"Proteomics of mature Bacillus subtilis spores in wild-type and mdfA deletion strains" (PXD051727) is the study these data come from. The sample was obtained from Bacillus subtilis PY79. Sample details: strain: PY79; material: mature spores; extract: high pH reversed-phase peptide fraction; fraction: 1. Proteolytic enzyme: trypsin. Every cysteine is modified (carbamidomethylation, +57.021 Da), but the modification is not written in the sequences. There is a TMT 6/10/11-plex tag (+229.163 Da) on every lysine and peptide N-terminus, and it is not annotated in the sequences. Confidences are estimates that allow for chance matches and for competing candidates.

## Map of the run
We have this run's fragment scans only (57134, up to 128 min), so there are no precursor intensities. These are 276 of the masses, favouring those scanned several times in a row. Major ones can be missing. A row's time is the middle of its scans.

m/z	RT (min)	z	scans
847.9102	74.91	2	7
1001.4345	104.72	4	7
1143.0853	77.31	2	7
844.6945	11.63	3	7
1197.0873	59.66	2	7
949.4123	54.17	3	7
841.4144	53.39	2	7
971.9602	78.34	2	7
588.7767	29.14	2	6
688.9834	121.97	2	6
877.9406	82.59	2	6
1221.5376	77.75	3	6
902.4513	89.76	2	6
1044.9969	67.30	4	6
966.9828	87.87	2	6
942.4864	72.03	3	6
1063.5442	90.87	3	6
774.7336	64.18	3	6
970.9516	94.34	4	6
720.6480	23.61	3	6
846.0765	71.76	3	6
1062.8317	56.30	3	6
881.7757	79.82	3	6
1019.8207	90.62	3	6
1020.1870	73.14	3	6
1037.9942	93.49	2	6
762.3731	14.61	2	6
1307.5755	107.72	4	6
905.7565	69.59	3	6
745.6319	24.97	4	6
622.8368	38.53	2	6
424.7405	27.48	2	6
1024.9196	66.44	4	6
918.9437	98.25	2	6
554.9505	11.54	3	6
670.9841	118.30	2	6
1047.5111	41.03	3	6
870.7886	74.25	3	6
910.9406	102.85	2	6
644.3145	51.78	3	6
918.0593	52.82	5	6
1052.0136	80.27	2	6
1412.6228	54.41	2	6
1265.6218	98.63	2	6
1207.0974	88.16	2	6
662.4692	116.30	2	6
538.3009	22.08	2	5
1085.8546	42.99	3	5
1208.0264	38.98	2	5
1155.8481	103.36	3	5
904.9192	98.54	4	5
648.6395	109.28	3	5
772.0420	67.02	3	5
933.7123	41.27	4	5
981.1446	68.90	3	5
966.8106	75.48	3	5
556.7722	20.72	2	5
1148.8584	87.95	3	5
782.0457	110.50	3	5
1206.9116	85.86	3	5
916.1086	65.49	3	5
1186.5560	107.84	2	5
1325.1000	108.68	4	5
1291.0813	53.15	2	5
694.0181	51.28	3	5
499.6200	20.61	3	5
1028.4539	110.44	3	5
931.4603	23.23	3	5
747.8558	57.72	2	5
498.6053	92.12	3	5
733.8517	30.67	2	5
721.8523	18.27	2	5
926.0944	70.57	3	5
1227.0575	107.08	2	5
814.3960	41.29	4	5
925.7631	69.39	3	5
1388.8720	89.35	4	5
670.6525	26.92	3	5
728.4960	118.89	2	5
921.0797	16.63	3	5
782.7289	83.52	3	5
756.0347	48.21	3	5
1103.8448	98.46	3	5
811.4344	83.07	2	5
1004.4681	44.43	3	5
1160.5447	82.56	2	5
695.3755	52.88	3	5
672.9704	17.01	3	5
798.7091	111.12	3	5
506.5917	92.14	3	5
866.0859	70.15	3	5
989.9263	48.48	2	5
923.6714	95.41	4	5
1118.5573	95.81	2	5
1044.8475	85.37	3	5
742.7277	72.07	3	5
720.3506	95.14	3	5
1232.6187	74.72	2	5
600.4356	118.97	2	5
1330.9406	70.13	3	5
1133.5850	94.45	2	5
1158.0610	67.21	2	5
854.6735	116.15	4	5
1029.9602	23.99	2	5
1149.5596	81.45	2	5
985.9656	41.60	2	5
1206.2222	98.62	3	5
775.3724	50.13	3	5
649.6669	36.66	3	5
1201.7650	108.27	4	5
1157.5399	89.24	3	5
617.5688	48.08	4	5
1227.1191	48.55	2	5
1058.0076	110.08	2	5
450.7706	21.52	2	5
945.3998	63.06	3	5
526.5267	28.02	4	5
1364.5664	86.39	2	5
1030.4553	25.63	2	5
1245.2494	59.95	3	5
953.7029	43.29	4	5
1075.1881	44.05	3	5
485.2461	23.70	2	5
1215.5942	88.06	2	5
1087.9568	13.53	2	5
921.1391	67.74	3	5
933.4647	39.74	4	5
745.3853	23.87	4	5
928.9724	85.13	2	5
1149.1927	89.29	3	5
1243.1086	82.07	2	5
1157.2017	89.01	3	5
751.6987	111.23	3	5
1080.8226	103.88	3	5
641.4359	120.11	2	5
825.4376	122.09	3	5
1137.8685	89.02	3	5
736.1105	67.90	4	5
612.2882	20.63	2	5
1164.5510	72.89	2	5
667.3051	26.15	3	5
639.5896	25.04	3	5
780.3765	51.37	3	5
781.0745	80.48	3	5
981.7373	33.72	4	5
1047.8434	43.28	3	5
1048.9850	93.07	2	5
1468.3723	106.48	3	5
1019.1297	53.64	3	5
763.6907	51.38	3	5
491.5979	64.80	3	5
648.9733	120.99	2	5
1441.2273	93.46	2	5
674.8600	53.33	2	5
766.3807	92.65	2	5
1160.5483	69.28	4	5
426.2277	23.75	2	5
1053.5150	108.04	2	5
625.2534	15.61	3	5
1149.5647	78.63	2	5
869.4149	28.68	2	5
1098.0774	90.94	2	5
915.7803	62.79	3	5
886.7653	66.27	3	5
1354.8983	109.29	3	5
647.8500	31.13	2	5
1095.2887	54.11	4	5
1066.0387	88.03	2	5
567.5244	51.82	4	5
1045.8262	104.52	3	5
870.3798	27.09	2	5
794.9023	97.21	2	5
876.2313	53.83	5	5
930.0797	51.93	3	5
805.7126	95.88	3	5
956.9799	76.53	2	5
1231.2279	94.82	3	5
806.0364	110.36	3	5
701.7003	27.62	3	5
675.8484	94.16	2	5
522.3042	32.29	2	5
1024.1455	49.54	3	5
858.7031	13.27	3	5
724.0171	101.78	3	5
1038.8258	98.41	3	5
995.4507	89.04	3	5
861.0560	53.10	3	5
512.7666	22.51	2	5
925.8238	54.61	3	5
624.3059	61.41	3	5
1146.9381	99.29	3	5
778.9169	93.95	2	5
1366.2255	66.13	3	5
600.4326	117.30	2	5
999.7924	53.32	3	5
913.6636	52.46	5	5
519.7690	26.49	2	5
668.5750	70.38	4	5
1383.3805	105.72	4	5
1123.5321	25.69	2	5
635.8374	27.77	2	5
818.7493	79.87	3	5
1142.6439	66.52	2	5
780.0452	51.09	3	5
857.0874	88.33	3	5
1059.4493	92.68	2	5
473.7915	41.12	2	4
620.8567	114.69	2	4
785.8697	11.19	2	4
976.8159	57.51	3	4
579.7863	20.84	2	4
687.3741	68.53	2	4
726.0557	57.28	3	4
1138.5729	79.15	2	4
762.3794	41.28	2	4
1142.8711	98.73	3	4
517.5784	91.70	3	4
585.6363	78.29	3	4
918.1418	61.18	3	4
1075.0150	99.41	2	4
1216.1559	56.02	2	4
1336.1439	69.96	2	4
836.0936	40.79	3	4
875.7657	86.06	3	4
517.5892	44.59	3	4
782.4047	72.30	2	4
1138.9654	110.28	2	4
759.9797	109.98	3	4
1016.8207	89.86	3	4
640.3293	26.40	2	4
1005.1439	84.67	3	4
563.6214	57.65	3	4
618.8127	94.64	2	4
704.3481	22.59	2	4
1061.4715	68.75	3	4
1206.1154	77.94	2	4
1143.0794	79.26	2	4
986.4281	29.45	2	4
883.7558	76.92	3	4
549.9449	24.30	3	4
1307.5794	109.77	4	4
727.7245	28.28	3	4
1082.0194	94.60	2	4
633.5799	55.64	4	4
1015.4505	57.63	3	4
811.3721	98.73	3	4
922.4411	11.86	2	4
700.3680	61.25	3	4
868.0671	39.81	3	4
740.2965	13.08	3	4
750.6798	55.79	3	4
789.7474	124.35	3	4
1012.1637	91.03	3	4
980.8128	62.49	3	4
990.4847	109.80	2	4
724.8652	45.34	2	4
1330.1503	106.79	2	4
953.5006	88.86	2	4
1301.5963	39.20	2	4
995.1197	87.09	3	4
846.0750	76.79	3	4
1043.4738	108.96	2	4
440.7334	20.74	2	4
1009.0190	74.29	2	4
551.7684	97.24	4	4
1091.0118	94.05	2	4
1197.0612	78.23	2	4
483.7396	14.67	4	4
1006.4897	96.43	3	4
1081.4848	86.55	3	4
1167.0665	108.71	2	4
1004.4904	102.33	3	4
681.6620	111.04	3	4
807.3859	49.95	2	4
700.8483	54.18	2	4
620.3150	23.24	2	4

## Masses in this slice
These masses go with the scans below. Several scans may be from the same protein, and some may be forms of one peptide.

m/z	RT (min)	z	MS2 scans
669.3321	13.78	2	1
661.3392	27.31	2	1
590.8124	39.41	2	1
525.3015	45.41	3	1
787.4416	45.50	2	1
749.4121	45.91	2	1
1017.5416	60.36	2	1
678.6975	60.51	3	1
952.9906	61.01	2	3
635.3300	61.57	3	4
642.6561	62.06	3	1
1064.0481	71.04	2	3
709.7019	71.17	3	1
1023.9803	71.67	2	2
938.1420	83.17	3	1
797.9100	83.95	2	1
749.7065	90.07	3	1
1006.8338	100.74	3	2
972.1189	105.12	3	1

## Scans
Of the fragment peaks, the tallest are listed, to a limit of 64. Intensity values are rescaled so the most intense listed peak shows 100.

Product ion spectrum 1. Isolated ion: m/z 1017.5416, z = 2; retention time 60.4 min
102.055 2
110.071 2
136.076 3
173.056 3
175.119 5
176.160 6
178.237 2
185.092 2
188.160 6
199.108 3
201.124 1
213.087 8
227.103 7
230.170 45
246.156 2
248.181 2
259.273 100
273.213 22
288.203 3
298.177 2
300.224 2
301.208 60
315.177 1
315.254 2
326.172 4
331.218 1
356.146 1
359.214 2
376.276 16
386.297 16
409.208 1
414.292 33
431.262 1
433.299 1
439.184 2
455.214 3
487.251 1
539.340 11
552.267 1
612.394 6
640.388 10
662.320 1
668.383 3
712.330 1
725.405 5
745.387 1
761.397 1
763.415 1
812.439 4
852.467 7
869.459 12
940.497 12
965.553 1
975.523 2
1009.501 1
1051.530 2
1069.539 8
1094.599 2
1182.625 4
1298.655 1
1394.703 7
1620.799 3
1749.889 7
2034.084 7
Rank 1: ALPEPDIEAGSGEYK (high)
From: Surfactin synthase subunit 2 (srfAB, Q04747) (or a close relative)
Ions assigned: 102.06 (immonium E) | 136.08 (immonium Y) | 185.09 (PD-CO internal) | 199.11 (PE-CO internal) | 213.09 (PD internal) | 227.10 (PE internal) | 230.17 (cleaved tag) | 273.21 (a1+) | 301.21 (b1+) | 326.17 (PDI internal) | 376.28 (y1+) | 386.30 (a2+) | 414.29 (b2+) | 439.18 (PEPD internal) | 455.21 (EPDI internal) | 539.34 (y2+) | 552.27 (PEPDI internal) | 612.39 (a4+) | 640.39 (b4+) | 668.38 (y3+) | 725.41 (y4+) | 812.44 (y5+) | 852.47 (b6+) | 869.46 (y6+) | 940.50 (y7+) | 965.55 (b7+) | 1051.53 (y8-H2O+) | 1069.54 (y8+) | 1094.60 (b8+) | 1182.63 (y9+) | 1394.70 (y11+) | 1620.80 (y13+) | 2034.08 (precursor+)

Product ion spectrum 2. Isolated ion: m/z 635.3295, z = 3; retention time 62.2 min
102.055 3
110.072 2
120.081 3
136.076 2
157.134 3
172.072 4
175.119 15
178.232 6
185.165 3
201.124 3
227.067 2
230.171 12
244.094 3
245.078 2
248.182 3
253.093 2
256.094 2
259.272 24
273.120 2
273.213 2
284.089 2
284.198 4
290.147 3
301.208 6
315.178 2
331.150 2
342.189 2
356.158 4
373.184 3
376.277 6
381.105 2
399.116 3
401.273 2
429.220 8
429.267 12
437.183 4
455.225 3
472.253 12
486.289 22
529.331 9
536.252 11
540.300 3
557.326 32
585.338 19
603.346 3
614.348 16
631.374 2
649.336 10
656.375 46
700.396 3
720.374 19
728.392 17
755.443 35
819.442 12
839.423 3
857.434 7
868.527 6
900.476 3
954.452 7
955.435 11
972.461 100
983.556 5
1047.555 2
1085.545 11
Rank 1: AQGAGNEDIVAIVM[Oxidation]DR (high)
From: Surfactin synthase subunit 2 (srfAB, Q04747)
Ions assigned: 102.06 (immonium E) | 172.07 (GN internal) | 175.12 (y1+) | 227.07 (ED-H2O internal) | 230.17 (cleaved tag) | 244.09 (NE internal) | 245.08 (ED internal) | 273.12 (y2-NH3+) | 273.21 (a1+) | 284.20 (IVA internal) | 290.15 (y2+) | 301.21 (b1+) | 373.18 (y3-CH4SO+) | 401.27 (a2+) | 429.27 (b2+) | 437.18 (y3+) | 472.25 (y4-CH4SO+) | 486.29 (b3+) | 529.33 (a4+) | 536.25 (y4+) | 540.30 (b4-NH3+) | 557.33 (b4+) | 585.34 (y5-CH4SO+) | 614.35 (b5+) | 649.34 (y5+) | 656.38 (y6-CH4SO+) | 700.40 (a6+) | 720.37 (y6+) | 728.39 (b6+) | 755.44 (y7-CH4SO+) | 819.44 (y7+) | 839.42 (b7-H2O+) | 857.43 (b7+) | 868.53 (y8-CH4SO+) | 954.45 (b8-H2O+) | 955.44 (b8-NH3+) | 972.46 (b8+) | 983.56 (y9-CH4SO+) | 1047.56 (y9+) | 1085.55 (b9+)

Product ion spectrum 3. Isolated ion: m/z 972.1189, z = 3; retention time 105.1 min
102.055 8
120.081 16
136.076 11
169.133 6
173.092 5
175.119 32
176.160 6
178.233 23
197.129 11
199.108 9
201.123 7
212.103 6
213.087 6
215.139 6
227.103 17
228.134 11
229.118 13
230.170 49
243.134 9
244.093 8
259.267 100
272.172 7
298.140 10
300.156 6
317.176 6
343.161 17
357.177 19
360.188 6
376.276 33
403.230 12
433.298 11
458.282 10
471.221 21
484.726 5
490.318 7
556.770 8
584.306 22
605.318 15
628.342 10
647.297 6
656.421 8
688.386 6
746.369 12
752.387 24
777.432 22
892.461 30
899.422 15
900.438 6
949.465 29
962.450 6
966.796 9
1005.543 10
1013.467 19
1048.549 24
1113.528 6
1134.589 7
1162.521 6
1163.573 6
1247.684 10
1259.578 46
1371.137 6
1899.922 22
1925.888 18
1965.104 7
Rank 1: LDM[Oxidation]FM[Oxidation]NVIDSLDPEATDVEDIDR (high)
From: Uncharacterized protein YfjT (yfjT, O35041)
Ions assigned: 102.06 (immonium E) | 120.08 (immonium F) | 175.12 (y1+) | 230.17 (cleaved tag) | 298.14 (PEA internal) | 403.23 (y3+) | 458.28 (b2+) | 605.32 (b3+) | 647.30 (y5+) | 688.39 (b4-CH4SO+) | 746.37 (y6+) | 752.39 (b4+) | 899.42 (b5+) | 949.47 (b6-CH4SO+) | 962.45 (y8+) | 1013.47 (b6+) | 1162.52 (y10+) | 1259.58 (y11+)

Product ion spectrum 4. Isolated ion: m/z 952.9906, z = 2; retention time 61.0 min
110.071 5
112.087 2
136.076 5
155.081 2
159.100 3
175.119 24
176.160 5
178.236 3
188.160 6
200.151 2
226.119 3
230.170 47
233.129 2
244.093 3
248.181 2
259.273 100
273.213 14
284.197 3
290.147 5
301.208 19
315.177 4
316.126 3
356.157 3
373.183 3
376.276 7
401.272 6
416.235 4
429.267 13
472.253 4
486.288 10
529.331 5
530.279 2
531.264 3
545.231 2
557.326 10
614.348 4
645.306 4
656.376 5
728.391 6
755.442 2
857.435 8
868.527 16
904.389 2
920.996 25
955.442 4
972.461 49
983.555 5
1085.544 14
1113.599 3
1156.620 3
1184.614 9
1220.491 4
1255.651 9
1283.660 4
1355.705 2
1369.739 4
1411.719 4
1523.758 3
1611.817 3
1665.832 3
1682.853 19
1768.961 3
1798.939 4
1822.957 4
Rank 1: AQGAGNEDIVAIVM[Oxidation]DR picked at isotope +1 (high)
From: Surfactin synthase subunit 2 (srfAB, Q04747)
Ions assigned: 112.09 (immonium R-NH3) | 175.12 (y1+) | 230.17 (cleaved tag) | 273.21 (a1+) | 284.20 (IVA internal) | 290.15 (y2+) | 301.21 (b1+) | 373.18 (y3-CH4SO+) | 401.27 (a2+) | 429.27 (b2+) | 472.25 (y4-CH4SO+) | 486.29 (b3+) | 529.33 (a4+) | 557.33 (b4+) | 614.35 (b5+) | 656.38 (y6-CH4SO+) | 728.39 (b6+) | 755.44 (y7-CH4SO+) | 857.44 (b7+) | 868.53 (y8-CH4SO+) | 955.44 (b8-NH3+) | 972.46 (b8+) | 983.56 (y9-CH4SO+) | 1085.54 (b9+) | 1156.62 (a10+) | 1184.61 (b10+) | 1255.65 (b11+) | 1283.66 (y12-CH4SO+) | 1411.72 (y14-CH4SO+)

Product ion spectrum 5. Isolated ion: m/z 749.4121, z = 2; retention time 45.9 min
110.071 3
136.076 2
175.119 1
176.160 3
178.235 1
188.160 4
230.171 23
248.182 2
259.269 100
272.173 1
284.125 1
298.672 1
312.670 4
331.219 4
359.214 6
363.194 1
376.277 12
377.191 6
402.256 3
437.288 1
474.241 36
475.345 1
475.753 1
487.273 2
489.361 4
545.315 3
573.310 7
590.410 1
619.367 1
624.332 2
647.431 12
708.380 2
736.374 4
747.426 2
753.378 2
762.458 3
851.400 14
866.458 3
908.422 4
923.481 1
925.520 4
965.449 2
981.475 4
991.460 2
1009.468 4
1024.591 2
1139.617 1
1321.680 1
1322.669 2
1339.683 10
Rank 1: EDVYDGTLK (high)
From: Putative quinone oxidoreductase YhfP (yhfP, O07615)
Ions assigned: 136.08 (immonium Y) | 230.17 (cleaved tag) | 331.22 (a1+) | 359.21 (b1+) | 376.28 (y1+) | 474.24 (b2+) | 489.36 (y2+) | 545.32 (a3+) | 573.31 (b3+) | 590.41 (y3+) | 647.43 (y4+) | 708.38 (a4+) | 736.37 (b4+) | 762.46 (y5+) | 851.40 (b5+) | 908.42 (b6+) | 925.52 (y6+) | 981.48 (a7+) | 991.46 (b7-H2O+) | 1009.47 (b7+) | 1024.59 (y7+) | 1139.62 (y8+)

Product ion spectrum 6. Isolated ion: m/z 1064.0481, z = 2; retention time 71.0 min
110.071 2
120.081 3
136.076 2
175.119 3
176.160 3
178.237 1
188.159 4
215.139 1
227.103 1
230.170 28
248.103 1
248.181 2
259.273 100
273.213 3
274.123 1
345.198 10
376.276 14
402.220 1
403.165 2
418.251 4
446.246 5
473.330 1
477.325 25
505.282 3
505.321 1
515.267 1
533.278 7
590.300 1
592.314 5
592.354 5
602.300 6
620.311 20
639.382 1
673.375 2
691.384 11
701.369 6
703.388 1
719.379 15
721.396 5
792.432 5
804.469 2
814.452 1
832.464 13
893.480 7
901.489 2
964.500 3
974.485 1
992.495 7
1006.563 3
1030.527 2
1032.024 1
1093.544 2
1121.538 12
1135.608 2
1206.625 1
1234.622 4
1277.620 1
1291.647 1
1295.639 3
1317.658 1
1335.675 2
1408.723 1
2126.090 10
Rank 1: DTSSVLCELTAEDTK (high)
From: Surfactin synthase subunit 2 (srfAB, Q04747)
Ions assigned: 215.14 (LT internal) | 230.17 (cleaved tag) | 274.12 (LC internal) | 345.20 (b1+) | 376.28 (y1+) | 403.17 (LCE internal) | 418.25 (a2+) | 446.25 (b2+) | 477.33 (y2+) | 505.28 (a3+) | 515.27 (b3-H2O+) | 533.28 (b3+) | 592.31 (a4+) | 592.35 (y3+) | 602.30 (b4-H2O+) | 620.31 (b4+) | 691.38 (a5+) | 701.37 (b5-H2O+) | 703.39 (y4-H2O+) | 719.38 (b5+) | 721.40 (y4+) | 792.43 (y5+) | 804.47 (a6+) | 814.45 (b6-H2O+) | 832.46 (b6+) | 893.48 (y6+) | 964.50 (a7+) | 974.49 (b7-H2O+) | 992.50 (b7+) | 1006.56 (y7+) | 1093.54 (a8+) | 1121.54 (b8+) | 1135.61 (y8+) | 1206.63 (a9+) | 1234.62 (b9+) | 1277.62 (y9-H2O+) | 1295.64 (y9+) | 1317.66 (b10-H2O+) | 1335.68 (b10+) | 1408.72 (y10+)

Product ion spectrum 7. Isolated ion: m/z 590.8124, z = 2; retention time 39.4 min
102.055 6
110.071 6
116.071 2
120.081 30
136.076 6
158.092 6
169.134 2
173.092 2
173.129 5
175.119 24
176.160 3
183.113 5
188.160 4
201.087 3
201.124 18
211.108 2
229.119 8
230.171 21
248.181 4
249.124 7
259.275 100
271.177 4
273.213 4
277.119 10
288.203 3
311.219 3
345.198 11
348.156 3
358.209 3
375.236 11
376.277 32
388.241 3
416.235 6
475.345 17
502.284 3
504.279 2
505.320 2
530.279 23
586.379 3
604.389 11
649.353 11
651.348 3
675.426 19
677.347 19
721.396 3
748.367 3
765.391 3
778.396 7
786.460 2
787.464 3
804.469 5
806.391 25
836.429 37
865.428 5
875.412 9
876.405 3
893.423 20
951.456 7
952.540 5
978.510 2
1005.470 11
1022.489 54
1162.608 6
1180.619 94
Rank 1: DANFESLR (high)
From: Surfactin synthase subunit 2 (srfAB, Q04747)
Ions assigned: 102.06 (immonium E) | 120.08 (immonium F) | 158.09 (y1-NH3+) | 175.12 (y1+) | 230.17 (cleaved tag) | 271.18 (y2-NH3+) | 288.20 (y2+) | 345.20 (b1+) | 358.21 (y3-NH3+) | 375.24 (y3+) | 388.24 (a2+) | 416.24 (b2+) | 502.28 (a3+) | 504.28 (y4+) | 530.28 (b3+) | 649.35 (a4+) | 651.35 (y5+) | 677.35 (b4+) | 748.37 (y6-NH3+) | 765.39 (y6+) | 778.40 (a5+) | 806.39 (b5+) | 836.43 (y7+) | 865.43 (a6+) | 875.41 (b6-H2O+) | 893.42 (b6+) | 1180.62 (precursor+)

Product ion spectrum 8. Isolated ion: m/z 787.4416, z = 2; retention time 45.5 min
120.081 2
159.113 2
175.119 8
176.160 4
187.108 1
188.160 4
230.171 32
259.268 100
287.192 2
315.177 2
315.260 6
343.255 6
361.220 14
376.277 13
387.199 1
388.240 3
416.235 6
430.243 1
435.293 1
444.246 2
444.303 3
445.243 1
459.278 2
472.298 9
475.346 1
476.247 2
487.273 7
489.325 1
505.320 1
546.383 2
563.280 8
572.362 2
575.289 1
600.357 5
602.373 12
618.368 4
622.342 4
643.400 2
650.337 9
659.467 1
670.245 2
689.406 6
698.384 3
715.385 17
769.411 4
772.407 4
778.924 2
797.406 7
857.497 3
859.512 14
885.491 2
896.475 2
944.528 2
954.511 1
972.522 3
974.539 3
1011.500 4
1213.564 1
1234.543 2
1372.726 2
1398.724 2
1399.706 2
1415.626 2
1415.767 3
Rank 1: LEQN[Deamidated]GLSPEK (high)
From: Putative quinone oxidoreductase YhfP (yhfP, O07615)
Ions assigned: 230.17 (cleaved tag) | 315.26 (a1+) | 343.26 (b1+) | 376.28 (y1+) | 444.30 (a2+) | 472.30 (b2+) | 505.32 (y2+) | 572.36 (a3+) | 600.36 (b3+) | 602.37 (y3+) | 689.41 (y4+) | 715.39 (b4+) | 772.41 (b5+) | 857.50 (a6+) | 859.51 (y6+) | 885.49 (b6+) | 944.53 (a7+) | 954.51 (b7-H2O+) | 972.52 (b7+) | 974.54 (y7+)

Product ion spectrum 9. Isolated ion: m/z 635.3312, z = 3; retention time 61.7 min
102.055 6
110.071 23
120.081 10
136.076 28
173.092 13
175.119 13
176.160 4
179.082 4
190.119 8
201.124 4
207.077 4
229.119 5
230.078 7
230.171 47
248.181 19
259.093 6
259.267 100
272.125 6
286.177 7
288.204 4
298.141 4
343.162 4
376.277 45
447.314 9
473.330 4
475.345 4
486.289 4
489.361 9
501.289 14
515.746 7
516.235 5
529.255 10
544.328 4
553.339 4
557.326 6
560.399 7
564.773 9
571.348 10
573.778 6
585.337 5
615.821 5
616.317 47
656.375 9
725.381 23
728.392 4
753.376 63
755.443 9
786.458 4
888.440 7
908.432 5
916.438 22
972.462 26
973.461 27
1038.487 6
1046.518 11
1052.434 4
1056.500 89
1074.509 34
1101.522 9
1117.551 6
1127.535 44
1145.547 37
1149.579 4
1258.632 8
Same precursor as scan 2. The peaks in common include scan 2's b3+, b4+, b6+, b8+ and y1+.
Rank 1: AQGAGNEDIVAIVM[Oxidation]DR (fairly high)
From: Surfactin synthase subunit 2 (srfAB, Q04747)
Ions assigned: 102.06 (immonium E) | 175.12 (y1+) | 230.17 (cleaved tag) | 486.29 (b3+) | 557.33 (b4+) | 585.34 (y5-CH4SO+) | 656.38 (y6-CH4SO+) | 728.39 (b6+) | 755.44 (y7-CH4SO+) | 972.46 (b8+) | 973.46 (b8+ 13C)

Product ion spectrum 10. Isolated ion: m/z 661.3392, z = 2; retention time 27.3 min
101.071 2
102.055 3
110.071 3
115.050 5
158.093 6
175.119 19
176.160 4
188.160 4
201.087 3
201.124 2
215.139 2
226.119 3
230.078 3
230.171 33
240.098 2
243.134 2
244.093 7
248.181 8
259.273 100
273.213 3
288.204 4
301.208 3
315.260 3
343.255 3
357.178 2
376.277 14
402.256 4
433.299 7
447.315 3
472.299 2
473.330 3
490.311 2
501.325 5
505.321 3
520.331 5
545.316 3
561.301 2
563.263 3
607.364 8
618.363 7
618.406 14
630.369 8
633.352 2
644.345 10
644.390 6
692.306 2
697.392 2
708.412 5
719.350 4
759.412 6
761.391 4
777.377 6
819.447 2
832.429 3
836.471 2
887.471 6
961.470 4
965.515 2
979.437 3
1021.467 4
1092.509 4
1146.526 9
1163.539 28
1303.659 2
Rank 1: ATVEEQMER (fairly high)
From: Surfactin synthase subunit 2 (srfAB, Q04747)
Ions assigned: 101.07 (immonium Q) | 102.06 (immonium E) | 158.09 (y1-NH3+) | 175.12 (y1+) | 230.17 (cleaved tag) | 273.21 (a1+) | 301.21 (b1+) | 402.26 (b2+) | 473.33 (a3+) | 501.33 (b3+) | 563.26 (y4+) | 630.37 (b4+) | 692.31 (y5+) | 759.41 (b5+) | 887.47 (b6+) | 1021.47 (y8+)

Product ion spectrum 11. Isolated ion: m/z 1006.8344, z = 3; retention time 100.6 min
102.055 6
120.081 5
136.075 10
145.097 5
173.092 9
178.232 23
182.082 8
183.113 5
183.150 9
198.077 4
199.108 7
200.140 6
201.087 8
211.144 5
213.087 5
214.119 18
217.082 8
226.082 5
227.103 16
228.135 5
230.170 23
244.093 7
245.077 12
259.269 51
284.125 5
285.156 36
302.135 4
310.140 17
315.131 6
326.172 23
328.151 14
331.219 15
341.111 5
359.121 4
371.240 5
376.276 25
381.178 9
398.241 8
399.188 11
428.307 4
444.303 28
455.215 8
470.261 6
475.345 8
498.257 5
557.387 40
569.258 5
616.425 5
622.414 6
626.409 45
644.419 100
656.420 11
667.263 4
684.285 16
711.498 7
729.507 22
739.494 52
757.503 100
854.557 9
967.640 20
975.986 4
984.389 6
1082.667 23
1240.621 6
Rank 1: TILSLPLDENDEGNPETAVTAENLAY (fairly high)
From: Surfactin synthase subunit 2 (srfAB, Q04747)
Ions assigned: 102.06 (immonium E) | 136.08 (immonium Y) | 145.10 (TA-CO internal) | 173.09 (TA internal) | 182.08 (y1+) | 183.15 (LP-CO internal) | 199.11 (PE-CO internal) | 200.14 (NL-CO internal) | 201.09 (AE internal) | 211.14 (LP internal) | 217.08 (DE-CO internal) | 226.08 (EN-H2O internal) | 227.10 (PE internal) | 228.14 (NL internal) | 230.17 (cleaved tag) | 244.09 (EN internal) | 245.08 (DE internal) | 284.13 (ETA-H2O internal) | 302.14 (ETA internal) | 310.14 (PET-H2O internal) | 315.13 (AEN internal) | 326.17 (PLD internal) | 328.15 (PET internal) | 331.22 (b1+) | 341.11 (DEN-H2O internal) | 359.12 (DEN internal) | 399.19 (PETA internal) | 444.30 (b2+) | 455.22 (PLDE internal) | 498.26 (PETAV internal) | 557.39 (b3+) | 569.26 (PLDEN internal) | 616.43 (a4+) | 626.41 (b4-H2O+) | 644.42 (b4+) | 684.29 (PLDEND internal) | 729.51 (a5+) | 739.49 (b5-H2O+) | 757.50 (b5+) | 854.56 (b6+) | 967.64 (b7+) | 1082.67 (b8+)

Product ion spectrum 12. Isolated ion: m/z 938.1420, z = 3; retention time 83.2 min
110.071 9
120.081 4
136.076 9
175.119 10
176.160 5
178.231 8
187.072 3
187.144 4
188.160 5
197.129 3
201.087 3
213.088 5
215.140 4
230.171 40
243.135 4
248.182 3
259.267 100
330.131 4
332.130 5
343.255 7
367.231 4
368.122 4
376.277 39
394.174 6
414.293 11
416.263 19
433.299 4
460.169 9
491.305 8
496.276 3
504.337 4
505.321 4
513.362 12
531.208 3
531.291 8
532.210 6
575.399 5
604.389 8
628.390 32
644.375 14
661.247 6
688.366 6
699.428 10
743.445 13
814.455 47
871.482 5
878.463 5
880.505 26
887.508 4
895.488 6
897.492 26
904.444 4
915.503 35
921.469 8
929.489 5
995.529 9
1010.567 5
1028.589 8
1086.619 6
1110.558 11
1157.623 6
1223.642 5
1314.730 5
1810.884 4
Rank 1: LAVDADTIETN[Deamidated]GSAIDDHVIDQIR picked at isotope +1 (fairly high)
From: Ribonuclease M5 (rnmV, P37547)
Ions assigned: 110.07 (immonium H) | 175.12 (y1+) | 187.07 (DA internal) | 187.14 (TI-CO internal) | 197.13 (TI-H2O internal) | 215.14 (TI internal) | 230.17 (cleaved tag) | 243.14 (IE internal) | 343.26 (b1+) | 368.12 (DDH internal) | 414.29 (b2+) | 416.26 (y3+) | 513.36 (b3+) | 531.29 (y4+) | 628.39 (b4+) | 644.38 (y5+) | 699.43 (b5+) | 743.45 (y6+) | 814.46 (b6+) | 880.51 (y7+) | 887.51 (a7+) | 897.49 (b7-H2O+) | 915.50 (b7+) | 995.53 (y8+) | 1010.57 (b8-H2O+) | 1028.59 (b8+) | 1110.56 (y9+) | 1157.62 (b9+) | 1223.64 (y10+)

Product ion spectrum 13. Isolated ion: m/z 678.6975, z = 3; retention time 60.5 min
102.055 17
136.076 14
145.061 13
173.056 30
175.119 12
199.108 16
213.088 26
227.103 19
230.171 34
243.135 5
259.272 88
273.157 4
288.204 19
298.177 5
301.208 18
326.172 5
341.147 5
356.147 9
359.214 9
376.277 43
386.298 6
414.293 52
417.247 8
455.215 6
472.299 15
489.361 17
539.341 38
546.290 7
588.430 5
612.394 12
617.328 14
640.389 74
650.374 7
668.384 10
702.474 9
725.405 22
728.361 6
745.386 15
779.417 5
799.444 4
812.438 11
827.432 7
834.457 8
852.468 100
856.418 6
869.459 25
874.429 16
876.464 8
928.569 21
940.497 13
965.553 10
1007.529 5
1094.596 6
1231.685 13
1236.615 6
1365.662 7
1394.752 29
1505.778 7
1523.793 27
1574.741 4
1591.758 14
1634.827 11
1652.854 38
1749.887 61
Same neutral mass as scan 1, at another charge and at about the same time. Recurring here: that scan's b8+, y1+, y2+, y3+, y4+, y5+, y6+ and y7+.
Rank 1: ALPEPDIEAGSGEYK (high)
From: Surfactin synthase subunit 2 (srfAB, Q04747) (or a close relative)
Ions assigned: 102.06 (immonium E) | 136.08 (immonium Y) | 230.17 (cleaved tag) | 301.21 (b1+) | 326.17 (PDI internal) | 376.28 (y1+) | 386.30 (a2+) | 414.29 (b2+) | 455.22 (EPDI internal) | 539.34 (y2+) | 612.39 (a4+) | 640.39 (b4+) | 650.37 (y3-H2O+) | 668.38 (y3+) | 725.41 (y4+) | 812.44 (y5+) | 834.46 (b6-H2O+) | 852.47 (b6+) | 869.46 (y6+) | 940.50 (y7+) | 965.55 (b7+) | 1094.60 (b8+)

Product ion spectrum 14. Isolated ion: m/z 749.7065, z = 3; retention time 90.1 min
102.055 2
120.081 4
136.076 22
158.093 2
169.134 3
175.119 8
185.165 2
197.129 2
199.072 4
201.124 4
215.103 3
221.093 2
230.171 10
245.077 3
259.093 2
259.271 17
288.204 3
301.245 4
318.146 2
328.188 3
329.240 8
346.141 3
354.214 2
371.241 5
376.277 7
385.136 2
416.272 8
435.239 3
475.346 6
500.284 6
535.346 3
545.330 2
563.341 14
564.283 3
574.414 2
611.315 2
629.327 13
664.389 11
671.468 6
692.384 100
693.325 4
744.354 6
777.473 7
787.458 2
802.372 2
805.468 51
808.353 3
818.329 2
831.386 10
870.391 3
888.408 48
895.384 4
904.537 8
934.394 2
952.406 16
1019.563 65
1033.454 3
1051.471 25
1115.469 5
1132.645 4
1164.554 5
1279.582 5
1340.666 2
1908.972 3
Rank 1: VSFEIVDLYGSDEEM[Oxidation]LR (high)
From: Surfactin synthase subunit 2 (srfAB, Q04747)
Ions assigned: 102.06 (immonium E) | 120.08 (immonium F) | 136.08 (immonium Y) | 158.09 (y1-NH3+) | 175.12 (y1+) | 215.10 (VD internal) | 221.09 (YG internal) | 230.17 (cleaved tag) | 245.08 (DE internal) | 259.09 (EE internal) | 288.20 (y2+) | 301.25 (a1+) | 328.19 (IVD internal) | 329.24 (b1+) | 371.24 (y3-CH4SO+) | 416.27 (b2+) | 435.24 (y3+) | 500.28 (y4-CH4SO+) | 535.35 (a3+) | 545.33 (b3-H2O+) | 563.34 (b3+) | 564.28 (y4+) | 629.33 (y5-CH4SO+) | 664.39 (a4+) | 692.38 (b4+) | 693.33 (y5+) | 744.35 (y6-CH4SO+) | 777.47 (a5+) | 787.46 (b5-H2O+) | 805.47 (b5+) | 808.35 (y6+) | 831.39 (y7-CH4SO+) | 888.41 (y8-CH4SO+) | 895.38 (y7+) | 904.54 (b6+) | 934.39 (y8-H2O+) | 952.41 (y8+) | 1019.56 (b7+) | 1051.47 (y9-CH4SO+) | 1115.47 (y9+) | 1132.65 (b8+) | 1164.55 (y10-CH4SO+) | 1279.58 (y11-CH4SO+)

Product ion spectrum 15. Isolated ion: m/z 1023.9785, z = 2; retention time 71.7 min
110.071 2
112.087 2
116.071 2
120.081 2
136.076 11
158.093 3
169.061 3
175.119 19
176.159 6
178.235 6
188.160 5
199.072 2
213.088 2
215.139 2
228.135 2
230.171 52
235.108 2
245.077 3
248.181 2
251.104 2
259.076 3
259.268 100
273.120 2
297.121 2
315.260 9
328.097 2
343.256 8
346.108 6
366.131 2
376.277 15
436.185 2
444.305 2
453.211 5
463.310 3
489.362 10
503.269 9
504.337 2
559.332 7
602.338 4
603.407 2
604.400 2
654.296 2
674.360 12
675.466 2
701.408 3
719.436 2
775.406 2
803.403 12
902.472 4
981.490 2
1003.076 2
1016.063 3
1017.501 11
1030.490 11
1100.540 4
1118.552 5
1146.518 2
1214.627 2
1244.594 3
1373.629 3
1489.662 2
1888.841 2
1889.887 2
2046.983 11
Rank 1: ITDDEVDTLYAEYDR (fairly high)
From: L-arabinose isomerase (araA, P94523)
Ions assigned: 112.09 (immonium R-NH3) | 136.08 (immonium Y) | 158.09 (y1-NH3+) | 175.12 (y1+) | 230.17 (cleaved tag) | 273.12 (y2-NH3+) | 315.26 (a1+) | 343.26 (b1+) | 436.19 (y3-NH3+) | 444.31 (b2+) | 453.21 (y3+) | 559.33 (b3+) | 674.36 (b4+) | 775.41 (a5+) | 803.40 (b5+) | 902.47 (b6+) | 1017.50 (b7+) | 1030.49 (y8+) | 1100.54 (b8-H2O+) | 1118.55 (b8+) | 1244.59 (y10+) | 1373.63 (y11+) | 2046.98 (precursor+)

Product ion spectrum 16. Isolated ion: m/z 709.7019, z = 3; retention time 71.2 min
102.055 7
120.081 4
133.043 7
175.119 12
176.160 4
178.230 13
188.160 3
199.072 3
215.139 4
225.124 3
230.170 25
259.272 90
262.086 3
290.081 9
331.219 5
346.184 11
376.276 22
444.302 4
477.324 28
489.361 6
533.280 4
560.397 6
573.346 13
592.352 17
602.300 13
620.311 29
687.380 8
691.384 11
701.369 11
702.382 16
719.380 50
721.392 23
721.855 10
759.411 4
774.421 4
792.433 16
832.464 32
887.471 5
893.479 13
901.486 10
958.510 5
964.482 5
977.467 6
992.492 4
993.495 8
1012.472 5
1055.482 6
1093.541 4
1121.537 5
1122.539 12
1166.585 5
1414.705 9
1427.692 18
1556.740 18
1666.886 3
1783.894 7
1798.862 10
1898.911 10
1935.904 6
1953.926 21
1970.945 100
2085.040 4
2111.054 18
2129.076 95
Same neutral mass as scan 6, in a different charge state and at about the same time. The peaks in common include that scan's b7+, b8+, y1+, y2+, y3+, y4+, y5+ and y6+.
Rank 1: DTSSVLCELTAEDTK (high)
From: Surfactin synthase subunit 2 (srfAB, Q04747)
Ions assigned: 102.06 (immonium E) | 133.04 (immonium C(cam)) | 230.17 (cleaved tag) | 376.28 (y1+) | 477.32 (y2+) | 533.28 (b3+) | 592.35 (y3+) | 602.30 (b4-H2O+) | 620.31 (b4+) | 691.38 (a5+) | 701.37 (b5-H2O+) | 719.38 (b5+) | 721.39 (y4+) | 774.42 (y5-H2O+) | 792.43 (y5+) | 832.46 (b6+) | 893.48 (y6+) | 992.49 (b7+) | 1093.54 (a8+) | 1121.54 (b8+)

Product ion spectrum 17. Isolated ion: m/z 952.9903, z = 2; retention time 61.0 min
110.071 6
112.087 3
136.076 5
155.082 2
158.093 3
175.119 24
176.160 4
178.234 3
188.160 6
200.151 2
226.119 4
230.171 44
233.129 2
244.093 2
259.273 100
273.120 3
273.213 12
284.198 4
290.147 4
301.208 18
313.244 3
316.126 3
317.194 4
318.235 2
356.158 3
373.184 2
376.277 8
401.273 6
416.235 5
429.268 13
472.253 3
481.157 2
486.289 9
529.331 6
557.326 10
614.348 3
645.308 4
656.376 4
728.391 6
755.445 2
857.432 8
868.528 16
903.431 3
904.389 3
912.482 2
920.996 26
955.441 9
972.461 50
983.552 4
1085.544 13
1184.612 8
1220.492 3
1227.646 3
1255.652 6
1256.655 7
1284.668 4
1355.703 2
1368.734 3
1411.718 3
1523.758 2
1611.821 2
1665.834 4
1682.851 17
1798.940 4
Rank 1: AQGAGNEDIVAIVM[Oxidation]DR picked at isotope +1 (high)
From: Surfactin synthase subunit 2 (srfAB, Q04747)
Ions assigned: 112.09 (immonium R-NH3) | 158.09 (y1-NH3+) | 175.12 (y1+) | 230.17 (cleaved tag) | 273.12 (y2-NH3+) | 273.21 (a1+) | 284.20 (IVA internal) | 290.15 (y2+) | 301.21 (b1+) | 373.18 (y3-CH4SO+) | 401.27 (a2+) | 429.27 (b2+) | 472.25 (y4-CH4SO+) | 486.29 (b3+) | 529.33 (a4+) | 557.33 (b4+) | 614.35 (b5+) | 656.38 (y6-CH4SO+) | 728.39 (b6+) | 755.45 (y7-CH4SO+) | 857.43 (b7+) | 868.53 (y8-CH4SO+) | 955.44 (b8-NH3+) | 972.46 (b8+) | 983.55 (y9-CH4SO+) | 1085.54 (b9+) | 1184.61 (b10+) | 1255.65 (b11+) | 1256.66 (b11+ 13C) | 1368.73 (b12+) | 1411.72 (y14-CH4SO+)

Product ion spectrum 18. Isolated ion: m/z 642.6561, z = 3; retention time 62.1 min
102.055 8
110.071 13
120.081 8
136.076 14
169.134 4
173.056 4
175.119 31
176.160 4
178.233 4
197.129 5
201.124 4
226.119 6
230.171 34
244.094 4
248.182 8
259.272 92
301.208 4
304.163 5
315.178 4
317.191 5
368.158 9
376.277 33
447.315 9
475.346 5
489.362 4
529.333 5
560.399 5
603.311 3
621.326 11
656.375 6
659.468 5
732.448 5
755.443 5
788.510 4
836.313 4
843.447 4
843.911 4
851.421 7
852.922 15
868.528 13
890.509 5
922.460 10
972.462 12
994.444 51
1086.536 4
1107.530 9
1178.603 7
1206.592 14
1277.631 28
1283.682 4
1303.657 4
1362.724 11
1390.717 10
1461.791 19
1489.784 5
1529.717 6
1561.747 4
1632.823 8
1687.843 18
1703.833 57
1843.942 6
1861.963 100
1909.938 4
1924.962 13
Against scan 2, this peptide measures about 21.98 Da heavier. The peaks in common include that scan's b1+ and y1+. Shifted by that mass: scan 2's b8+ to 994.44, b9+ to 1107.53.
Rank 1: AQGAGNEDIVAIVM[Oxidation]DR plus a sodium ion in place of a proton (+21.982 Da), site not determined (fairly high)
From: Surfactin synthase subunit 2 (srfAB, Q04747)
Ions assigned: 102.06 (immonium E) | 175.12 (y1+) | 230.17 (cleaved tag) | 301.21 (b1+) | 621.33 (precursor-CH4SO+++) | 656.38 (y6-CH4SO+) | 755.44 (y7-CH4SO+) | 868.53 (y8-CH4SO+) | 994.44 (b8+) | 1107.53 (b9+) | 1178.60 (a10+) | 1206.59 (b10+) | 1277.63 (b11+) | 1362.72 (a12+) | 1390.72 (b12+) | 1461.79 (a13+) | 1489.78 (b13+) | 1687.84 (b15-CH4SO+)

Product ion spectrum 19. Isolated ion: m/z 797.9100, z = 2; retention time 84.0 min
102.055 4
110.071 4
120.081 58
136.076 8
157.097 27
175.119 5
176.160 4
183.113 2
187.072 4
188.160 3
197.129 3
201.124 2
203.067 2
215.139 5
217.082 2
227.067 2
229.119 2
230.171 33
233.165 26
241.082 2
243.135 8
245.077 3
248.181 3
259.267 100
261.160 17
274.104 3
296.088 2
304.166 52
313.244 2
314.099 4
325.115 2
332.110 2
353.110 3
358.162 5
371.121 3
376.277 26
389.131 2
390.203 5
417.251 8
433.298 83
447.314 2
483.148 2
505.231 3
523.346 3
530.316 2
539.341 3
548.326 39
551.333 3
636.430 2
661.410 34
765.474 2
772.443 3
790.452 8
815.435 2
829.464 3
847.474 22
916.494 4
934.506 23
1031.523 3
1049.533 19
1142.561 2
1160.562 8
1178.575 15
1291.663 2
Rank 1: not identified

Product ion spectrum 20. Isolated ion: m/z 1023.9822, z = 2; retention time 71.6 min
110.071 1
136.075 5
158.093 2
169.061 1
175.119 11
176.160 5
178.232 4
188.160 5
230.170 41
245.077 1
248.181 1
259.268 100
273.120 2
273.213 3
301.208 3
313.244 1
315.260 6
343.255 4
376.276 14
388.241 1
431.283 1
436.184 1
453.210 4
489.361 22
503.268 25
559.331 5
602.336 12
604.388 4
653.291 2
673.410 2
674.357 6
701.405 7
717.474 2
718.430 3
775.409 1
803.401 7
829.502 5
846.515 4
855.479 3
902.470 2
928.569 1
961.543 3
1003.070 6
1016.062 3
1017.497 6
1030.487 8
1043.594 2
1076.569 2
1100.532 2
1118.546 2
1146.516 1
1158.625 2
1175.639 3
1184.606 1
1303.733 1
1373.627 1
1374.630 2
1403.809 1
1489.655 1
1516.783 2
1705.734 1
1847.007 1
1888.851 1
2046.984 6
Same precursor as scan 15 and at about the same time. The peaks in common include scan 15's b5+, b6+, b7+, b8+, y1+, y3+, y8+ and y11+.
Rank 1: ITDDEVDTLYAEYDR (fairly high)
From: L-arabinose isomerase (araA, P94523)
Ions assigned: 136.08 (immonium Y) | 158.09 (y1-NH3+) | 175.12 (y1+) | 230.17 (cleaved tag) | 273.12 (y2-NH3+) | 315.26 (a1+) | 343.26 (b1+) | 436.18 (y3-NH3+) | 453.21 (y3+) | 559.33 (b3+) | 653.29 (y5+) | 674.36 (b4+) | 775.41 (a5+) | 803.40 (b5+) | 902.47 (b6+) | 1017.50 (b7+) | 1030.49 (y8+) | 1100.53 (b8-H2O+) | 1118.55 (b8+) | 1373.63 (y11+) | 1374.63 (y11+ 13C) | 2046.98 (precursor+)

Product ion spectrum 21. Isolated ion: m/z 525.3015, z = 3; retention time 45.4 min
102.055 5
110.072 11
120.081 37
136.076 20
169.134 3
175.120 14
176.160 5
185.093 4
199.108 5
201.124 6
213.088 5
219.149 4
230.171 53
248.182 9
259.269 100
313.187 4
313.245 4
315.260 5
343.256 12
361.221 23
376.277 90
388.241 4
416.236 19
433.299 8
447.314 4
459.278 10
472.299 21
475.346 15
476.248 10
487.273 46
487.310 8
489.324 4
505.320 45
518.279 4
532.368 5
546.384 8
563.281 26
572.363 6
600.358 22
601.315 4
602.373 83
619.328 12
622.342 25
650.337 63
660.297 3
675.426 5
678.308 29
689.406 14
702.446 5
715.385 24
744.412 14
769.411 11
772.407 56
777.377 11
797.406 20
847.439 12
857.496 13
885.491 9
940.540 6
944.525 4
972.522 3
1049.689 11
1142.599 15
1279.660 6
The same neutral mass as scan 8, at another charge and at about the same time. The peaks in common include scan 8's b4+, b5+, b6+, b7+, y1+, y2+, y3+ and y4+.
Rank 1: LEQN[Deamidated]GLSPEK (high)
From: Putative quinone oxidoreductase YhfP (yhfP, O07615)
Ions assigned: 102.06 (immonium E) | 230.17 (cleaved tag) | 315.26 (a1+) | 343.26 (b1+) | 376.28 (y1+) | 472.30 (b2+) | 487.31 (y2-H2O+) | 505.32 (y2+) | 572.36 (a3+) | 600.36 (b3+) | 602.37 (y3+) | 689.41 (y4+) | 715.39 (b4+) | 744.41 (a5+) | 772.41 (b5+) | 857.50 (a6+) | 885.49 (b6+) | 944.53 (a7+) | 972.52 (b7+)

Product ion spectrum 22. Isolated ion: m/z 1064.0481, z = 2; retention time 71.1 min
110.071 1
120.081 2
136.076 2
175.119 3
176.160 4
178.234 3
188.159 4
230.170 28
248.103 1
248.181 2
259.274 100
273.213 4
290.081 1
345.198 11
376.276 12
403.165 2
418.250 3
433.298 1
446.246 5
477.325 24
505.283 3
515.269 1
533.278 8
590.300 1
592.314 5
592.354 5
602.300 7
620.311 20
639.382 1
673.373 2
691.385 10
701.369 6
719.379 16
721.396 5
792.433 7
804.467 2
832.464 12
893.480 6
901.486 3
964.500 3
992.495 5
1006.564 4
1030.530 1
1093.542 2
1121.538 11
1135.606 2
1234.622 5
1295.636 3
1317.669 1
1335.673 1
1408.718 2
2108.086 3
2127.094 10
Same precursor as scan 6 and at about the same time. The peaks in common include scan 6's y3+, y4+, y5+, y6+, y7+, y8+, y9+ and y10+.
Rank 1: DTSSVLCELTAEDTK (high)
From: Surfactin synthase subunit 2 (srfAB, Q04747)
Ions assigned: 230.17 (cleaved tag) | 290.08 (CE internal) | 345.20 (b1+) | 376.28 (y1+) | 403.17 (LCE internal) | 418.25 (a2+) | 446.25 (b2+) | 477.33 (y2+) | 505.28 (a3+) | 515.27 (b3-H2O+) | 533.28 (b3+) | 592.31 (a4+) | 592.35 (y3+) | 602.30 (b4-H2O+) | 620.31 (b4+) | 691.39 (a5+) | 701.37 (b5-H2O+) | 719.38 (b5+) | 721.40 (y4+) | 792.43 (y5+) | 804.47 (a6+) | 832.46 (b6+) | 893.48 (y6+) | 964.50 (a7+) | 992.50 (b7+) | 1006.56 (y7+) | 1093.54 (a8+) | 1121.54 (b8+) | 1135.61 (y8+) | 1234.62 (b9+) | 1295.64 (y9+) | 1317.67 (b10-H2O+) | 1335.67 (b10+) | 1408.72 (y10+) | 2127.09 (precursor+)

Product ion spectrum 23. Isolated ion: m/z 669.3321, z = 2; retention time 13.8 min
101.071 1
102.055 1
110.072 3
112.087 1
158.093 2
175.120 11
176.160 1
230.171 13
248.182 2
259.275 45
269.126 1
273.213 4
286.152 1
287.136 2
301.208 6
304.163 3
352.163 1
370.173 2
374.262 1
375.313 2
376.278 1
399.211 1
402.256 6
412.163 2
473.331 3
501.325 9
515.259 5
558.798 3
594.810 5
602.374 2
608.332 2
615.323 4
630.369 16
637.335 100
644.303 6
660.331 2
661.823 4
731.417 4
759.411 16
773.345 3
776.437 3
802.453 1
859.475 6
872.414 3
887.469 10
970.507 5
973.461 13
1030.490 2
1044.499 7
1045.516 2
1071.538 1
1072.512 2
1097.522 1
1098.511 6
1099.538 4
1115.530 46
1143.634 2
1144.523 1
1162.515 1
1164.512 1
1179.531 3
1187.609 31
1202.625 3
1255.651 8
Relative to scan 10, this peptide measures about 15.99 Da heavier. The peaks in common include scan 10's b1+, b2+, b3+, b4+, b5+, b6+ and y1+.
Rank 1: ATVEEQM[Oxidation]ER (high)
From: Surfactin synthase subunit 2 (srfAB, Q04747)
Ions assigned: 101.07 (immonium Q) | 102.06 (immonium E) | 112.09 (immonium R-NH3) | 158.09 (y1-NH3+) | 175.12 (y1+) | 230.17 (cleaved tag) | 273.21 (a1+) | 286.15 (y2-H2O+) | 287.14 (y2-NH3+) | 301.21 (b1+) | 304.16 (y2+) | 374.26 (a2+) | 402.26 (b2+) | 473.33 (a3+) | 501.33 (b3+) | 515.26 (y4-CH4SO+) | 602.37 (a4+) | 630.37 (b4+) | 637.34 (precursor-CH4SO++) | 644.30 (y5-CH4SO+) | 660.33 (precursor-H2O++) | 731.42 (a5+) | 759.41 (b5+) | 773.35 (y6-CH4SO+) | 859.48 (a6+) | 872.41 (y7-CH4SO+) | 887.47 (b6+) | 970.51 (b7-CH4SO+) | 973.46 (y8-CH4SO+)

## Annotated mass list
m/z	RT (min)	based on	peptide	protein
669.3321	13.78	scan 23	ATVEEQM[Oxidation]ER	srfAB
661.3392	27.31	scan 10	ATVEEQMER	srfAB
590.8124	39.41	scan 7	DANFESLR	srfAB
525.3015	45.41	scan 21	LEQN[Deamidated]GLSPEK	yhfP
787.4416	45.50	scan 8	LEQN[Deamidated]GLSPEK	yhfP
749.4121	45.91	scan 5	EDVYDGTLK	yhfP
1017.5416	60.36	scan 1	ALPEPDIEAGSGEYK	srfAB (or a close relative)
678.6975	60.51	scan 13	ALPEPDIEAGSGEYK	srfAB (or a close relative)
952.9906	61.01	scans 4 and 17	AQGAGNEDIVAIVM[Oxidation]DR picked at isotope +1	srfAB
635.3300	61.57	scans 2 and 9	AQGAGNEDIVAIVM[Oxidation]DR	srfAB
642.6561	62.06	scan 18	AQGAGNEDIVAIVM[Oxidation]DR and a sodium ion in place of a proton (+21.982 Da), position not fixed by the fragments	srfAB
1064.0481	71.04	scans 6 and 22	DTSSVLCELTAEDTK	srfAB
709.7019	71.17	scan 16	DTSSVLCELTAEDTK	srfAB
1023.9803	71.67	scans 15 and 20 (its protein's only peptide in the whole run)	ITDDEVDTLYAEYDR	araA (rests on one peptide)
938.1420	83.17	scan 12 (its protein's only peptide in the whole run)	LAVDADTIETN[Deamidated]GSAIDDHVIDQIR picked at isotope +1	rnmV (rests on one peptide)
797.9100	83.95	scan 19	unlabelled	-
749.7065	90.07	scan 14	VSFEIVDLYGSDEEM[Oxidation]LR	srfAB
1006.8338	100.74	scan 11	TILSLPLDENDEGNPETAVTAENLAY	srfAB
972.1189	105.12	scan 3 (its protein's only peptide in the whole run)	LDM[Oxidation]FM[Oxidation]NVIDSLDPEATDVEDIDR	yfjT (rests on one peptide)

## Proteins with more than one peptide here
- Scans 1, 2, 4, 6, 7, 9, 10, 11, 13, 14, 16, 17, 18, 22 and 23: 7 peptides of Surfactin synthase subunit 2 (srfAB, Q04747). These scans cover residues 1540-1555, 1751-1758, 2666-2691, 3019-3033, 3195-3211, 3336-3350 and 3528-3536 of its 3583 residues. 1 of the peptides could also come from a close relative.
- Scans 5, 8 and 21: 2 peptides of Putative quinone oxidoreductase YhfP (yhfP, O07615). These scans cover residues 142-151 and 203-211 of its 330 residues.